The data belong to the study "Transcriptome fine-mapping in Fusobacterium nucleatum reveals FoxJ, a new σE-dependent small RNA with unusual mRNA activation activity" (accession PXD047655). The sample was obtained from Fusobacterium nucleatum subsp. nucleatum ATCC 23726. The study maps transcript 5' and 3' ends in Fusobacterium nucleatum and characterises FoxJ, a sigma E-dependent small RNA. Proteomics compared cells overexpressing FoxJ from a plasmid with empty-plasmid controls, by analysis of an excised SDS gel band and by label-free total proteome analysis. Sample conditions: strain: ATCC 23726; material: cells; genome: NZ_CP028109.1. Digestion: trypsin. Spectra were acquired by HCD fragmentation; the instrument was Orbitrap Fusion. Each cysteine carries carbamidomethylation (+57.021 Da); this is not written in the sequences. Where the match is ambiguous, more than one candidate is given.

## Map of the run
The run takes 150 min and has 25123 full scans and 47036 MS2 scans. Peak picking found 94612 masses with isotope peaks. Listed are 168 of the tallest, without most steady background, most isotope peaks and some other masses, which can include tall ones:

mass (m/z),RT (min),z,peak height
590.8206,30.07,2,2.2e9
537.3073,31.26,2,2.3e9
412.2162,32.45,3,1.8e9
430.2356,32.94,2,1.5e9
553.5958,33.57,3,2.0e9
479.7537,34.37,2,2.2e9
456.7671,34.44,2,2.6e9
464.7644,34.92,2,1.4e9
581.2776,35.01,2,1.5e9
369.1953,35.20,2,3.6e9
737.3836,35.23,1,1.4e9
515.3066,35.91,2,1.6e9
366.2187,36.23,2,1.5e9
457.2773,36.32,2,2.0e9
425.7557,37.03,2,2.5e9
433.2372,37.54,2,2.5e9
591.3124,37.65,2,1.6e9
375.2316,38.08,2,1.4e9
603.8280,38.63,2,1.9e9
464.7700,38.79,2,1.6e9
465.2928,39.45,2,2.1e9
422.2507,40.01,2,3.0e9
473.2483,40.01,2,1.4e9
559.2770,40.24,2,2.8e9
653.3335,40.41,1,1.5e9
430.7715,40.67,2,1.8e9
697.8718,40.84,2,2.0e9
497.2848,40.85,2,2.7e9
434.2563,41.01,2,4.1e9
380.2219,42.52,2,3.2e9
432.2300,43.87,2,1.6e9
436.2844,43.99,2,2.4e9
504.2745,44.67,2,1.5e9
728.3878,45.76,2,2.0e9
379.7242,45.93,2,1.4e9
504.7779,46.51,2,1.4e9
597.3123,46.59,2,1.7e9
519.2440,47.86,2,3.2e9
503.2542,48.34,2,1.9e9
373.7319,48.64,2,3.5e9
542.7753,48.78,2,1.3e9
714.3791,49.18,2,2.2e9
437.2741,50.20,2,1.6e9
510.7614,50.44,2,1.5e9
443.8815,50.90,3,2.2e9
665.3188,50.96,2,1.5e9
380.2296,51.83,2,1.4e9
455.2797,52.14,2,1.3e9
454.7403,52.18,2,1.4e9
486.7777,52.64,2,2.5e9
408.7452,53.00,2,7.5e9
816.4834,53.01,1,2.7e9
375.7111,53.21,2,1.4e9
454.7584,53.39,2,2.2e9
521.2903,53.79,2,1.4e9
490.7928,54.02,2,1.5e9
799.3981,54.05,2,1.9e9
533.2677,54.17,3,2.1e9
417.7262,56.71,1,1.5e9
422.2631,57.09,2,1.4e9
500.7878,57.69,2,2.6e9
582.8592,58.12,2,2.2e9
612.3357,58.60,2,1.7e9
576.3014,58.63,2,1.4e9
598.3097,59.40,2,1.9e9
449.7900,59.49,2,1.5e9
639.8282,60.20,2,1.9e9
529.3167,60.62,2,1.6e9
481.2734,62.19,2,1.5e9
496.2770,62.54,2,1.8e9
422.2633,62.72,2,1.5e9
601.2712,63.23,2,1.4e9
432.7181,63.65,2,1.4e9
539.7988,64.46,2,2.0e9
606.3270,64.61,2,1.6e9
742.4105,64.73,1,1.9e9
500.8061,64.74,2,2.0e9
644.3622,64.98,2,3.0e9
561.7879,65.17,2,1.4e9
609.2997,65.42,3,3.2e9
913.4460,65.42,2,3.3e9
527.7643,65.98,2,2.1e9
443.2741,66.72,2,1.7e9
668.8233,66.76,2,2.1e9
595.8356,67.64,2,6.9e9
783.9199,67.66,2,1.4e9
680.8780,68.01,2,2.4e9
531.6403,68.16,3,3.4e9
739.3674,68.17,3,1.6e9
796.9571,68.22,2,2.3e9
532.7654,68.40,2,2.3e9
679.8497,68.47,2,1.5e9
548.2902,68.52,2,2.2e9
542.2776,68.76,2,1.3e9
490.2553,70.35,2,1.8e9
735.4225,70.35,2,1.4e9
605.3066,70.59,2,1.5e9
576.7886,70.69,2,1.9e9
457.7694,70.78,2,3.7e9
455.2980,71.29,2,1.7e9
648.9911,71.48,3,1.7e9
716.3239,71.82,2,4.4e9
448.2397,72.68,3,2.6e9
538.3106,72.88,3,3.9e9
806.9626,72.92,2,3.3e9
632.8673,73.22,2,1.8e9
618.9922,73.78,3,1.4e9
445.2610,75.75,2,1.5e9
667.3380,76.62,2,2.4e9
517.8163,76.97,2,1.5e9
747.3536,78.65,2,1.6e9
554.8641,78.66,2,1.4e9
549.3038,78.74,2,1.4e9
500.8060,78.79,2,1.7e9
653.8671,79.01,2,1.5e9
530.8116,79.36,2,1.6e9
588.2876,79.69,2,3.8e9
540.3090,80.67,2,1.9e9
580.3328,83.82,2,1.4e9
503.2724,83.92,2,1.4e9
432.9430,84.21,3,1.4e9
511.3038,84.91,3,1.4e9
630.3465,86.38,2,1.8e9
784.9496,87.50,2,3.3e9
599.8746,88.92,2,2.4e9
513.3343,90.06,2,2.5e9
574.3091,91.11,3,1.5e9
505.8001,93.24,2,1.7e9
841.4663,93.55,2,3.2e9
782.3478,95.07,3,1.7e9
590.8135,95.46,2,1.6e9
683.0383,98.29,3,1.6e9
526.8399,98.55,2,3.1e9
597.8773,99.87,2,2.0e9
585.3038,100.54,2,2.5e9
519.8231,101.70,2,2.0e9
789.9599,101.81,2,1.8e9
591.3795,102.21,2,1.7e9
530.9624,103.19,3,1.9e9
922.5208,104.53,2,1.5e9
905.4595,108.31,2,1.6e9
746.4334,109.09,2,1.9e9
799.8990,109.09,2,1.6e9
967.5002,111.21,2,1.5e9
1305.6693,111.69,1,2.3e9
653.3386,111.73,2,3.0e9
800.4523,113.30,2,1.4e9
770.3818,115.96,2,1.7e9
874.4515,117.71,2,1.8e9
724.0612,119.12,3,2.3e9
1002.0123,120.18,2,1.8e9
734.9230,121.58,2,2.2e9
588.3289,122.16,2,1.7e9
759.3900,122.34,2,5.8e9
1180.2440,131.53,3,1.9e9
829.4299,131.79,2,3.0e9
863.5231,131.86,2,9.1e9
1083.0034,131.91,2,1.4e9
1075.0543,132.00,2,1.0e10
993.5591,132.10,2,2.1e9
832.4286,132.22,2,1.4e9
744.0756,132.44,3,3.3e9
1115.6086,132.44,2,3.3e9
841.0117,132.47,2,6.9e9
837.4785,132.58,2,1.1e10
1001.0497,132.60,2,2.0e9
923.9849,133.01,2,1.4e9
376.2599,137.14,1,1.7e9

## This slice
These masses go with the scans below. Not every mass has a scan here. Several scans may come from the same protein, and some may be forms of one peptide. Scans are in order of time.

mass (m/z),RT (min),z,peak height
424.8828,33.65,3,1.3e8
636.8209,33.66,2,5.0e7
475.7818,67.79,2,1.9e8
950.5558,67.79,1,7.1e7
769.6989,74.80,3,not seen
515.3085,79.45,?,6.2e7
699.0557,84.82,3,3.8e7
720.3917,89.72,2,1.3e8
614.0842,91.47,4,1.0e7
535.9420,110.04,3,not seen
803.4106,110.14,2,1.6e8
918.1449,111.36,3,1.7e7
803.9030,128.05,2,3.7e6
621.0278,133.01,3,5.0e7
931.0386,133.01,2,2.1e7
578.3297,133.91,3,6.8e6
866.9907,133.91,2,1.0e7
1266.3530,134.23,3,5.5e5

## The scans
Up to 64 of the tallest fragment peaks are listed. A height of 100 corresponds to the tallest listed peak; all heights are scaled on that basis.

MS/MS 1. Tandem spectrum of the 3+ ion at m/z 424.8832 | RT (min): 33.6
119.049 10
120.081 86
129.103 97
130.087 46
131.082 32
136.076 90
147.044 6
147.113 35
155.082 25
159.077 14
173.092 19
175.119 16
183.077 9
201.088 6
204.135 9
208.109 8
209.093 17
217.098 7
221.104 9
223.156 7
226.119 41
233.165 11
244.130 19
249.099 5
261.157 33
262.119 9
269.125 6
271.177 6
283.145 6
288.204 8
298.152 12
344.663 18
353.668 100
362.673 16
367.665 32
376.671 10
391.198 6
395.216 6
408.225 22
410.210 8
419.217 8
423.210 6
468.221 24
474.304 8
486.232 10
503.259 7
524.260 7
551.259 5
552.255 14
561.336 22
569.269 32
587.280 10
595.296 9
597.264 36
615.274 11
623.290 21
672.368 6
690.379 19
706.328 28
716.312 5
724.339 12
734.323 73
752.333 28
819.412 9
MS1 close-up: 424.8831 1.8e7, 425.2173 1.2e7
Top candidate: EAEREHIFNK
ID confidence: 99%
Protein: Transcription termination/antitermination protein NusA (nusA, D5RDJ3)
Fragment ions: 147.113 y1, 261.157 y2, 131.082 y2 2+, 408.225 y3, 201.088 b2, 486.232 b4, 615.274 b5, 752.333 b6, 376.671 b6 2+, 129.103 y1-H2O, 130.087 y1-NH3, 244.130 y2-NH3, 391.198 y3-NH3, 183.077 b2-H2O, 468.221 b4-H2O, 597.264 b5-H2O, 734.323 b6-H2O, 367.665 b6-H2O 2+, 173.092 a2, 587.280 a5, 724.339 a6, 262.119 internal FN, 423.210 internal REH, 552.255 internal EREH, 120.081 immonium F

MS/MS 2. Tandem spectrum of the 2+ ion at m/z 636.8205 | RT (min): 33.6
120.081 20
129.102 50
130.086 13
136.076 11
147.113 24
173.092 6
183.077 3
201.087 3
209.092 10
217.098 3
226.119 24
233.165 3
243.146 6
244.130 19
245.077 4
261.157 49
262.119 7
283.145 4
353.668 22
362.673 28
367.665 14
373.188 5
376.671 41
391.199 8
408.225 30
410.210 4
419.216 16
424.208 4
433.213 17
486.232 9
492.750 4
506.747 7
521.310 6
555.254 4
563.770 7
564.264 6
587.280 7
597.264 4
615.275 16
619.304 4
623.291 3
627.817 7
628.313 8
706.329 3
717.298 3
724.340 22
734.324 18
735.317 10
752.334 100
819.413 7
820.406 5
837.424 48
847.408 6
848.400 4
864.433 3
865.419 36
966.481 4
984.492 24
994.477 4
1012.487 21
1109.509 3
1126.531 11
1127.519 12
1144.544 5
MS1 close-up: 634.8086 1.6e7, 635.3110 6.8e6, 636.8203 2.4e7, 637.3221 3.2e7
The same neutral mass as scan 1, in a different charge state and at about the same time. Recurring here: that scan's b2, b4, b5, b6, b6 2+, y1, y2 and y3.
Top candidate: EAEREHIFNK
ID confidence: 99%
Protein: Transcription termination/antitermination protein NusA (nusA, D5RDJ3)
Fragment ions: 147.113 y1, 261.157 y2, 408.225 y3, 521.310 y4, 201.087 b2, 486.232 b4, 615.275 b5, 752.334 b6, 376.671 b6 2+, 865.419 b7, 433.213 b7 2+, 1012.487 b8, 506.747 b8 2+, 1126.531 b9, 563.770 b9 2+, 129.102 y1-H2O, 130.086 y1-NH3, 243.146 y2-H2O, 244.130 y2-NH3, 391.199 y3-NH3, 183.077 b2-H2O, 597.264 b5-H2O, 734.324 b6-H2O, 367.665 b6-H2O 2+, 847.408 b7-H2O, 848.400 b7-NH3, 424.208 b7-H2O 2+, 994.477 b8-H2O, 1109.509 b9-NH3, 555.254 b9-NH3 2+, 173.092 a2, 587.280 a5, 724.340 a6, 837.424 a7, 984.492 a8, 627.817 parent-H2O 2+, 628.313 parent-NH3 2+, 262.119 internal FN, 120.081 immonium F

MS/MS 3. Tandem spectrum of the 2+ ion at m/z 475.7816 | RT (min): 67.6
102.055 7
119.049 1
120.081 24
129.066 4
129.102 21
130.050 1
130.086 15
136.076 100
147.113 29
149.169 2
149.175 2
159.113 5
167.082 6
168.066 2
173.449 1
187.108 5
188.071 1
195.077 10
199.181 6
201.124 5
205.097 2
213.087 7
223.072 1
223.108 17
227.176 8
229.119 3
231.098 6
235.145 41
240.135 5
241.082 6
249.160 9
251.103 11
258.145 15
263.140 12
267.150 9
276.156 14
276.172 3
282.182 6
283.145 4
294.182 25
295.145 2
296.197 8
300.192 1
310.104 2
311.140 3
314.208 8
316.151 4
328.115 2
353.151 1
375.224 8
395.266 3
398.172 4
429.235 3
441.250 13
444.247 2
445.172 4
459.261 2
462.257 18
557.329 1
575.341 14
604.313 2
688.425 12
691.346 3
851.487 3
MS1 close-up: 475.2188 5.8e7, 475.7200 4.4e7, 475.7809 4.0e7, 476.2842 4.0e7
Top candidate: VYILSVEK
ID confidence: 99%
Protein: Transcription termination/antitermination protein NusA (nusA, D5RDJ3)
Fragment ions: 147.113 y1, 276.156 y2, 375.224 y3, 462.257 y4, 575.341 y5, 688.425 y6, 851.487 y7, 263.140 b2, 129.102 y1-H2O, 130.086 y1-NH3, 258.145 y2-H2O, 444.247 y4-H2O, 557.329 y5-H2O, 235.145 a2, 159.113 internal SV-CO, 187.108 internal SV, 199.181 internal IL-CO, 201.124 internal LS, 227.176 internal IL, 229.119 internal VE, 282.182 internal LSV-H2O, 296.197 internal ILS-H2O, 300.192 internal LSV, 314.208 internal ILS, 316.151 internal SVE, 429.235 internal LSVE, 102.055 immonium E, 136.076 immonium Y

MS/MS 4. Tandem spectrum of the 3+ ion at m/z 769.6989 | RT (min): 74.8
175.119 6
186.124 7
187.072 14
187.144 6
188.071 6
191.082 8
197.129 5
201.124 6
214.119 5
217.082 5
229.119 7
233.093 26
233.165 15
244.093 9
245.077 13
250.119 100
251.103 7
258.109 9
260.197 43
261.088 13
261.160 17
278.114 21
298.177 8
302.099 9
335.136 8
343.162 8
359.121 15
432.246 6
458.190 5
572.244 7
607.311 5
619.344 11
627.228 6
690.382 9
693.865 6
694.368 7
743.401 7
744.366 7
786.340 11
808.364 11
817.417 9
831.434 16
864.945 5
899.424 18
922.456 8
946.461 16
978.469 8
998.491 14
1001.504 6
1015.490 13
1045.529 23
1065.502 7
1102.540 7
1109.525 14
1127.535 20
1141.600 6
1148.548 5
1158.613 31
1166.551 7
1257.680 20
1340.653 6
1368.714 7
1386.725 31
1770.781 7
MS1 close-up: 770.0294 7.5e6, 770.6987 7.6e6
Top candidate: NYGEDENVEVIVDRENGDIK
ID confidence: 99%
Protein: Transcription termination/antitermination protein NusA (nusA, D5RDJ3)
Fragment ions: 260.197 y2, 432.246 y4, 831.434 y7, 946.461 y8, 1045.529 y9, 1158.613 y10, 1257.680 y11, 1386.725 y12, 693.865 y12 2+, 743.401 y13 2+, 864.945 y15 2+, 922.456 y16 2+, 1015.490 y18 2+, 278.114 b2, 335.136 b3, 1368.714 y12-H2O, 978.469 y17-NH3 2+, 261.088 b2-NH3, 808.364 b14-NH3 2+, 250.119 a2, 186.124 internal NV-CO, 187.072 internal GE, 201.124 internal VE-CO, 214.119 internal NV, 217.082 internal ED-CO, 229.119 internal VE, 244.093 internal EN, 245.077 internal ED, 302.099 internal GED, 343.162 internal ENV, 359.121 internal DEN, 458.190 internal DENV, 694.368 y12 2+ iso1

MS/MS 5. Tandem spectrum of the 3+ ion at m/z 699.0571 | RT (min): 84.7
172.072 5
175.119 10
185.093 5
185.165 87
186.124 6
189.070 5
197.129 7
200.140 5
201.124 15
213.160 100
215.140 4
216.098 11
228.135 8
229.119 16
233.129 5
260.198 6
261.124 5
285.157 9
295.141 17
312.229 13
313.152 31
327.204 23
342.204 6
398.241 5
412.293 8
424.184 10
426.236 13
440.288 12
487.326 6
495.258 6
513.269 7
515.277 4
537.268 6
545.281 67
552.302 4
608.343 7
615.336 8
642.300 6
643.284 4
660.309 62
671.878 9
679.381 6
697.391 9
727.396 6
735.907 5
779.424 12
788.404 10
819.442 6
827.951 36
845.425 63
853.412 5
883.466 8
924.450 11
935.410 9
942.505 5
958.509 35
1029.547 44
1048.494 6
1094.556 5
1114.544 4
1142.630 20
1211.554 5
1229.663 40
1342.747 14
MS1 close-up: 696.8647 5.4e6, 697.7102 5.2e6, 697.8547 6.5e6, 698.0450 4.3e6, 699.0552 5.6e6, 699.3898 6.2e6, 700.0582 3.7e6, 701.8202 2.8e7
Top candidate: VLVEPSQLSLAIGKN[Deamidated]GQNAR
ID confidence: 99%
Protein: Transcription termination/antitermination protein NusA (nusA, D5RDJ3)
Fragment ions: 175.119 y1, 545.281 y5, 660.309 y6, 788.404 y7, 845.425 y8, 958.509 y9, 1029.547 y10, 515.277 y10 2+, 1142.630 y11, 1229.663 y12, 615.336 y12 2+, 1342.747 y13, 671.878 y13 2+, 735.907 y14 2+, 779.424 y15 2+, 827.951 y16 2+, 213.160 b2, 312.229 b3, 643.284 y6-NH3, 727.396 y14-NH3 2+, 819.442 y16-NH3 2+, 883.466 y17-H2O 2+, 185.165 a2, 185.093 internal PS, 186.124 internal GK, 201.124 internal LS, 216.098 internal SQ, 229.119 internal VE, 295.141 internal PSQ-H2O, 313.152 internal PSQ, 342.204 internal LVE, 426.236 internal PSQL, 513.269 internal PSQLS

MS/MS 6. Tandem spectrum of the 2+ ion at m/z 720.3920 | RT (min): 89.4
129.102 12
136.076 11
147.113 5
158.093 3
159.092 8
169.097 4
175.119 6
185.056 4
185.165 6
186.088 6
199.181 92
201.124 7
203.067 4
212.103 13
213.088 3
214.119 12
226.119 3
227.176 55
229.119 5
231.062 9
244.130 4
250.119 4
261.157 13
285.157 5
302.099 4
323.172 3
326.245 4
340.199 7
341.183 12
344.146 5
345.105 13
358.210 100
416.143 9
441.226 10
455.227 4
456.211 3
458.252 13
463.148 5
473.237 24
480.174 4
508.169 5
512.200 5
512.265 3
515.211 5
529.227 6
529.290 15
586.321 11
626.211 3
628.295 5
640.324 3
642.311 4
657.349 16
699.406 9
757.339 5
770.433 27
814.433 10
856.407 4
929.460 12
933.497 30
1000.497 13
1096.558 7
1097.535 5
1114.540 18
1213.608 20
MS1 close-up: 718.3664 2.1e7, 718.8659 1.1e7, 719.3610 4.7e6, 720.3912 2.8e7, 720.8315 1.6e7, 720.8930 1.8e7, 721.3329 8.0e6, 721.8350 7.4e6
Top candidate: IIVNADDLLDPNK
ID confidence: 99%
Protein: Transcription termination/antitermination protein NusA (nusA, D5RDJ3)
Fragment ions: 147.113 y1, 261.157 y2, 358.210 y3, 473.237 y4, 586.321 y5, 699.406 y6, 814.433 y7, 929.460 y8, 1000.497 y9, 1114.540 y10, 1213.608 y11, 227.176 b2, 326.245 b3, 129.102 y1-H2O, 244.130 y2-NH3, 340.199 y3-H2O, 341.183 y3-NH3, 455.227 y4-H2O, 456.211 y4-NH3, 199.181 a2, 158.093 internal NA-CO, 186.088 internal NA, 201.124 internal DL-CO, 212.103 internal PN, 213.088 internal DP, 214.119 internal VN, 229.119 internal DL, 285.157 internal VNA, 302.099 internal ADD, 344.146 internal DDL, 416.143 internal NADD
Likely interfering peptide: DDNYYLQAPWR, charge 2, m/z 720.83; its peaks: 175.119 y1, 231.062 b2, 345.105 b3, 458.252 y3, 508.169 b4, 529.290 y4, 657.349 y5, 770.433 y6, 933.497 y7, 1096.558 y8

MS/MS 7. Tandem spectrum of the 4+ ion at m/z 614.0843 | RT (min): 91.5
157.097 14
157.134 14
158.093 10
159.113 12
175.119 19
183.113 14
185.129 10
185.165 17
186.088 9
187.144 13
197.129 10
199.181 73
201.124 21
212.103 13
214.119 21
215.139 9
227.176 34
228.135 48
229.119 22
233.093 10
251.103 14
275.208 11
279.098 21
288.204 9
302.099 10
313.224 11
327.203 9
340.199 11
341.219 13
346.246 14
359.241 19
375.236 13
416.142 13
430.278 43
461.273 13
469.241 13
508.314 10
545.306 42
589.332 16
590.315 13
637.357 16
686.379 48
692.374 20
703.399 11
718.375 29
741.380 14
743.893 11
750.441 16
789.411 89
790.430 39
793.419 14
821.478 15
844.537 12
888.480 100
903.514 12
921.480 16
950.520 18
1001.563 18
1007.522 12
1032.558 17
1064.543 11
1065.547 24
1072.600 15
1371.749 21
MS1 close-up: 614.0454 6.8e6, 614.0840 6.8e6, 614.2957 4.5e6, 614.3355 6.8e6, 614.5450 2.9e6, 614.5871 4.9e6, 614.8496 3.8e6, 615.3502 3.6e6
Top candidate: IIVNADDLLDPNKEISLEDAKK
ID confidence: 99%
Protein: Transcription termination/antitermination protein NusA (nusA, D5RDJ3)
Fragment ions: 275.208 y2, 346.246 y3, 461.273 y4, 590.315 y5, 703.399 y6, 790.430 y7, 903.514 y8, 1032.558 y9, 1371.749 y12, 686.379 y12 2+, 743.893 y13 2+, 1007.522 y18 2+, 1064.543 y19 2+, 227.176 b2, 741.380 b7, 950.520 b9-NH3, 1065.547 b10-NH3, 199.181 a2, 302.099 internal ADD, 327.203 internal IVN, 340.199 internal PNK, 416.142 internal NADD, 469.241 internal PNKE

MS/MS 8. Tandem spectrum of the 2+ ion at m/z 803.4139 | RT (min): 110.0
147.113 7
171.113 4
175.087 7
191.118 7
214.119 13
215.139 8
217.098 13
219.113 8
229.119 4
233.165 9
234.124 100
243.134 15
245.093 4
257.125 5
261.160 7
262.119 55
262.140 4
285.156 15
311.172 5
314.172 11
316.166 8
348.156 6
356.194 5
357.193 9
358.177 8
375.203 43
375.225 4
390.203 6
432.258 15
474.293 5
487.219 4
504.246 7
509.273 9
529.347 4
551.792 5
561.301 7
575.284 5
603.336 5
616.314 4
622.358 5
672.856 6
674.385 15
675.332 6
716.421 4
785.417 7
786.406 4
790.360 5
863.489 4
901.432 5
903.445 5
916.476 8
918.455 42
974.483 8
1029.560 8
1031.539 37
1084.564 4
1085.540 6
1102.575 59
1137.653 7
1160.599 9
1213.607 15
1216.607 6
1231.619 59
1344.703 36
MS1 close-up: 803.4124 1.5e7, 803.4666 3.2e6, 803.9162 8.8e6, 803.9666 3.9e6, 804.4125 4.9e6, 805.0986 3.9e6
Top candidate: NFLEALDELEREK
ID confidence: 99%
Protein: Transcription termination/antitermination protein NusA (nusA, D5RDJ3)
Fragment ions: 147.113 y1, 432.258 y3, 561.301 y4, 674.385 y5, 918.455 y7, 1031.539 y8, 1102.575 y9, 551.792 y9 2+, 1231.619 y10, 616.314 y10 2+, 1344.703 y11, 672.856 y11 2+, 262.119 b2, 375.203 b3, 504.246 b4, 575.284 b5, 785.417 y6-H2O, 786.406 y6-NH3, 901.432 y7-NH3, 1084.564 y9-H2O, 1085.540 y9-NH3, 1213.607 y10-H2O, 245.093 b2-NH3, 357.193 b3-H2O, 358.177 b3-NH3, 487.219 b4-NH3, 234.124 a2, 215.139 internal LE-CO, 229.119 internal LD, 233.165 internal FL-CO, 243.134 internal LE, 261.160 internal FL, 314.172 internal LEA, 390.203 internal FLE

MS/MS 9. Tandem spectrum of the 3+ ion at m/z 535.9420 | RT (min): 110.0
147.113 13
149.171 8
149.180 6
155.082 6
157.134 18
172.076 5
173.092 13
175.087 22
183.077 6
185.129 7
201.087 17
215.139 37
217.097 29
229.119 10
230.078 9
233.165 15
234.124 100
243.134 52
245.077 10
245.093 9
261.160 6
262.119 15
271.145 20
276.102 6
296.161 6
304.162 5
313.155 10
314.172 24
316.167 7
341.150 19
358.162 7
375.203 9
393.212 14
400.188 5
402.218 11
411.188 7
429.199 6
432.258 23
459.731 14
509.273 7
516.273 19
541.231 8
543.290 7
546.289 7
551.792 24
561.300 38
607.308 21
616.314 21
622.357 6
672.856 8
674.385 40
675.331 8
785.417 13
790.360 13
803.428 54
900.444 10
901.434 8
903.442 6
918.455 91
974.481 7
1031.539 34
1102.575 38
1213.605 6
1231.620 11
Same neutral mass as scan 8, at another charge and at about the same time. Recurring here: that scan's y5, y7, y8, y9, y9 2+, y10, y10 2+ and y11 2+.
Top candidate: NFLEALDELEREK
ID confidence: 99%
Protein: Transcription termination/antitermination protein NusA (nusA, D5RDJ3)
Fragment ions: 147.113 y1, 432.258 y3, 561.300 y4, 674.385 y5, 803.428 y6, 402.218 y6 2+, 918.455 y7, 459.731 y7 2+, 1031.539 y8, 516.273 y8 2+, 1102.575 y9, 551.792 y9 2+, 1231.620 y10, 616.314 y10 2+, 672.856 y11 2+, 262.119 b2, 375.203 b3, 543.290 y4-H2O, 785.417 y6-H2O, 393.212 y6-H2O 2+, 900.444 y7-H2O, 901.434 y7-NH3, 1213.605 y10-H2O, 607.308 y10-H2O 2+, 245.093 b2-NH3, 234.124 a2, 157.134 internal AL-CO, 173.092 internal EA-CO, 183.077 internal EA-H2O, 185.129 internal AL, 201.087 internal EA, 215.139 internal LE-CO, 229.119 internal LD, 233.165 internal FL-CO, 243.134 internal LE, 245.077 internal DE, 261.160 internal FL, 296.161 internal LEA-H2O, 314.172 internal LEA, 358.162 internal LDE, 429.199 internal EALD

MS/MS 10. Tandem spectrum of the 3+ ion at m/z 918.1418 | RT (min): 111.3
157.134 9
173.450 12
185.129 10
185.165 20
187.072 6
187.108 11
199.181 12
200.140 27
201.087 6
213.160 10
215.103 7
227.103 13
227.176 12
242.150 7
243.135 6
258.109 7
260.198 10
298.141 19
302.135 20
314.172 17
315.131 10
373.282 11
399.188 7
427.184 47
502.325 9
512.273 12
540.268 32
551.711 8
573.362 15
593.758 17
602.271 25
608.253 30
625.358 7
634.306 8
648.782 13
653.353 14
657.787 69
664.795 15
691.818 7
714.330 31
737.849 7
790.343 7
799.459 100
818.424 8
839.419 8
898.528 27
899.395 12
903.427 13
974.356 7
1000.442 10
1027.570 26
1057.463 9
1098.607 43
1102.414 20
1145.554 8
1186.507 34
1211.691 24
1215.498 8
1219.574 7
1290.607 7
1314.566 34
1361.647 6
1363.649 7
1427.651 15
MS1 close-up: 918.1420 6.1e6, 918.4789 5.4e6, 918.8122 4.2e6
Top candidate: unidentified
Several fragments fit a peptide of similar m/z: VLGM[Oxidation]DHTETGEQLLLAEVPEAEILK, charge 3, m/z 917.81; its peaks: 213.160 b2, 260.198 y2, 373.282 y3, 502.325 y4, 573.362 y5, 799.459 y7, 898.528 y8, 899.395 b8, 1000.442 b9, 1027.570 y9, 1057.463 b10, 1098.607 y10, 1186.507 b11, 1211.691 y11, 1314.566 b12, 1427.651 b13

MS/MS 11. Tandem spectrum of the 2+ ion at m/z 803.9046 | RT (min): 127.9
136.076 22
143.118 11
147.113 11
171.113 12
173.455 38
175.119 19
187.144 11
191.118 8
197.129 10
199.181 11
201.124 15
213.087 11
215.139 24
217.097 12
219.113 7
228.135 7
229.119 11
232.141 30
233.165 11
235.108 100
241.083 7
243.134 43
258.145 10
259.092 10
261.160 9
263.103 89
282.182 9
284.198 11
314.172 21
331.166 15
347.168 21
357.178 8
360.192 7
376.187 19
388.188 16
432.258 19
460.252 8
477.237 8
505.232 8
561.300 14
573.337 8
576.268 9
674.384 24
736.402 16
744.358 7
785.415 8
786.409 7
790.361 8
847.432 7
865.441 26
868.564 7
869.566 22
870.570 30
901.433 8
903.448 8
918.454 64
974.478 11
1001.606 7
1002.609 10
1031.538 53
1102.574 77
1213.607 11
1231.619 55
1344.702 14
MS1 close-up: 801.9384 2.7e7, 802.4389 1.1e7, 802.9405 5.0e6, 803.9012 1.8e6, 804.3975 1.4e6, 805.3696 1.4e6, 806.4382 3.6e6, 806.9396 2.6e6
Relative to scan 8, this peptide measures about 0.98 Da heavier. Recurring here: that scan's y3, y4, y5, y7, y8, y9, y10 and y11. Moved by the same mass: that scan's b2 to 263.103, b3 to 376.187, b4 to 505.232, b5 to 576.268.
Top candidate: N[Deamidated]FLEALDELEREK
ID confidence: 95%
Protein: Transcription termination/antitermination protein NusA (nusA, D5RDJ3)
Fragment ions: 147.113 y1, 432.258 y3, 561.300 y4, 674.384 y5, 918.454 y7, 1031.538 y8, 1102.574 y9, 1231.619 y10, 1344.702 y11, 263.103 b2, 376.187 b3, 505.232 b4, 576.268 b5, 258.145 y2-H2O, 785.415 y6-H2O, 901.433 y7-NH3, 1213.607 y10-H2O, 235.108 a2, 477.237 a4, 201.124 internal LD-CO, 215.139 internal LE-CO, 229.119 internal LD, 233.165 internal FL-CO, 243.134 internal LE, 261.160 internal FL, 314.172 internal LEA

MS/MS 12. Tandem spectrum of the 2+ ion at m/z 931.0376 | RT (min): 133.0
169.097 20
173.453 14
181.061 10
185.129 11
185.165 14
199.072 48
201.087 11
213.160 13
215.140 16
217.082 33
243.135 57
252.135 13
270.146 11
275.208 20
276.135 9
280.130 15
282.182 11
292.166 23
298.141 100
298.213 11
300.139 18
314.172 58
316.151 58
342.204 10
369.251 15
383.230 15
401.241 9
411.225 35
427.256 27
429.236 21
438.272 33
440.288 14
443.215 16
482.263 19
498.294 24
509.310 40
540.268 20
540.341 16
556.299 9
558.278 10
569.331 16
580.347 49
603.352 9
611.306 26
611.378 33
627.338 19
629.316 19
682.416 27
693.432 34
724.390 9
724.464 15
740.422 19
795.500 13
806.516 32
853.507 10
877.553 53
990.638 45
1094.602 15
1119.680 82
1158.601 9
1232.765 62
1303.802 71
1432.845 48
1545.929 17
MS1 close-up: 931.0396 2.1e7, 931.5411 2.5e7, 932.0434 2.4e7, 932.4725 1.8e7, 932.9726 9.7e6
Top candidate: ESVLEAIELALLAAYKK
ID confidence: 99%
Protein: Transcription termination/antitermination protein NusA (nusA, D5RDJ3)
Fragment ions: 275.208 y2, 438.272 y3, 509.310 y4, 580.347 y5, 693.432 y6, 806.516 y7, 877.553 y8, 990.638 y9, 1119.680 y10, 1232.765 y11, 1303.802 y12, 1432.845 y13, 1545.929 y14, 217.082 b2, 316.151 b3, 429.236 b4, 558.278 b5, 629.316 b6, 199.072 b2-H2O, 298.141 b3-H2O, 411.225 b4-H2O, 540.268 b5-H2O, 611.306 b6-H2O, 724.390 b7-H2O, 401.241 a4, 185.129 internal AI, 185.165 internal VL-CO, 201.087 internal EA, 213.160 internal VL, 215.140 internal LE-CO, 243.135 internal LE, 292.166 internal YK, 298.213 internal LAL, 314.172 internal LEA, 342.204 internal VLE, 369.251 internal ALLA, 427.256 internal LEAI, 443.215 internal EAIE

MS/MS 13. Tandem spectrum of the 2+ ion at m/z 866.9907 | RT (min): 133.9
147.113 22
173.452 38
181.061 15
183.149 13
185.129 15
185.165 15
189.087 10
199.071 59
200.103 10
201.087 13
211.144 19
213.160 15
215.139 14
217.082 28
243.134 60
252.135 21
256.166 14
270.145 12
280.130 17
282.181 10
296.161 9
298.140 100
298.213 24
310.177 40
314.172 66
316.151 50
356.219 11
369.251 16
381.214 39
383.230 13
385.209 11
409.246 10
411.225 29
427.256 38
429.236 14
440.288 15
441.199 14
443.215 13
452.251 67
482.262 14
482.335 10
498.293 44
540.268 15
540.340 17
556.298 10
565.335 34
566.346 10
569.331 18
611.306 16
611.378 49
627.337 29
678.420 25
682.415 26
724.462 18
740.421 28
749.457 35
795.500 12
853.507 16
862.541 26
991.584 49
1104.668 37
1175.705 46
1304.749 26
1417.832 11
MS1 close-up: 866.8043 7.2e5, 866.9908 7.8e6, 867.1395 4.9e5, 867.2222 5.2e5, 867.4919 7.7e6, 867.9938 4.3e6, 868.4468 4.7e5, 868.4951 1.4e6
Against scan 12, this peptide measures about 128.09 Da lighter. The peaks in common include scan 12's b2, b3 and b4. Shifted by that mass: scan 12's y2 to 147.113 (y1 here), y3 to 310.177 (y2 here), y4 to 381.214 (y3 here), y5 to 452.251 (y4 here), y6 to 565.335 (y5 here).
Top candidate: ESVLEAIELALLAAYK
ID confidence: 99%
Protein: Transcription termination/antitermination protein NusA (nusA, D5RDJ3)
Fragment ions: 147.113 y1, 310.177 y2, 381.214 y3, 452.251 y4, 565.335 y5, 678.420 y6, 749.457 y7, 862.541 y8, 991.584 y9, 1104.668 y10, 1175.705 y11, 1304.749 y12, 1417.832 y13, 217.082 b2, 316.151 b3, 429.236 b4, 199.071 b2-H2O, 298.140 b3-H2O, 411.225 b4-H2O, 540.268 b5-H2O, 611.306 b6-H2O, 189.087 a2, 185.129 internal AI, 185.165 internal VL-CO, 201.087 internal EA, 213.160 internal VL, 215.139 internal LE-CO, 243.134 internal LE, 256.166 internal LAA, 296.161 internal LEA-H2O, 298.213 internal LAL, 314.172 internal LEA, 356.219 internal IEL, 369.251 internal ALLA, 427.256 internal LEAI, 443.215 internal EAIE

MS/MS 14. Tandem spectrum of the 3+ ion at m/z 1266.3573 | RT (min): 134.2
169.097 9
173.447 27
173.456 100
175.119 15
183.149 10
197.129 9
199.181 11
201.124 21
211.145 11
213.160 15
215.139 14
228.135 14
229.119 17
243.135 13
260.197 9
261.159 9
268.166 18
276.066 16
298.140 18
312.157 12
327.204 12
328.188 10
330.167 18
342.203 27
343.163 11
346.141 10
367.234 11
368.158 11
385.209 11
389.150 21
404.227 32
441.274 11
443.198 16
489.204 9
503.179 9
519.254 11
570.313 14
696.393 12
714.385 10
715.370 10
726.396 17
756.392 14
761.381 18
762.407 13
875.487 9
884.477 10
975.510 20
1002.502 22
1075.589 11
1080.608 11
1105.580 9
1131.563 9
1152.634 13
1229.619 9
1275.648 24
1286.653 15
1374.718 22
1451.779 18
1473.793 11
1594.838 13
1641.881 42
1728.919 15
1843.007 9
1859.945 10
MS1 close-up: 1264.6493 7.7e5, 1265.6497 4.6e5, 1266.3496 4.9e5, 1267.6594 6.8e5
Top candidate: IDIVEWKPVIEEFVSAVLSPAVVSNVTILEDGTAR selected as M+1
ID confidence: 90%
Fragment ions: 175.119 y1, 404.227 y4, 519.254 y5, 761.381 y7, 975.510 y9, 1275.648 y12, 1374.718 y13, 1473.793 y14, 1641.881 y16, 1728.919 y17, 229.119 b2, 342.203 b3, 441.274 b4, 570.313 b5, 756.392 b6, 1080.608 b9, 1451.779 b12, 726.396 b12 2+, 201.124 a2, 268.166 internal PAV, 328.188 internal DIV, 367.234 internal PAVV, 715.370 internal PVIEEF

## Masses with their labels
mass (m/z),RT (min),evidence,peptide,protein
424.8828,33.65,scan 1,EAEREHIFNK,nusA
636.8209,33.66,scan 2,EAEREHIFNK,nusA
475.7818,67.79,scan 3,VYILSVEK,nusA
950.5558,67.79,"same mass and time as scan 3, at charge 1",VYILSVEK,nusA
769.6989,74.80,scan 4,NYGEDENVEVIVDRENGDIK,nusA
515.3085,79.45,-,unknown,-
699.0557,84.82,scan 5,VLVEPSQLSLAIGKN[Deamidated]GQNAR,nusA
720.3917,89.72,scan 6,IIVNADDLLDPNK,nusA
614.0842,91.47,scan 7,IIVNADDLLDPNKEISLEDAKK,nusA
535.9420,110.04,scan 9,NFLEALDELEREK,nusA
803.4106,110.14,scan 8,NFLEALDELEREK,nusA
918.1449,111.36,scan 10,unknown,-
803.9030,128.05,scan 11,N[Deamidated]FLEALDELEREK,nusA
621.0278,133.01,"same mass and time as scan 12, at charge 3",ESVLEAIELALLAAYKK,nusA
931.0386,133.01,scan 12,ESVLEAIELALLAAYKK,nusA
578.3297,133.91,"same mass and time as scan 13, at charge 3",ESVLEAIELALLAAYK,nusA
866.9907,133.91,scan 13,ESVLEAIELALLAAYK,nusA
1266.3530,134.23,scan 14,IDIVEWKPVIEEFVSAVLSPAVVSNVTILEDGTAR selected as M+1,-

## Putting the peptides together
- Scans 1, 2, 3, 4, 5, 6, 7, 8, 9, 11, 12 and 13: 9 peptides of Transcription termination/antitermination protein NusA (nusA, D5RDJ3). These scans cover residues 8-20, 25-61, 67-88, 126-135, 187-194 and 312-331 of its 357 residues.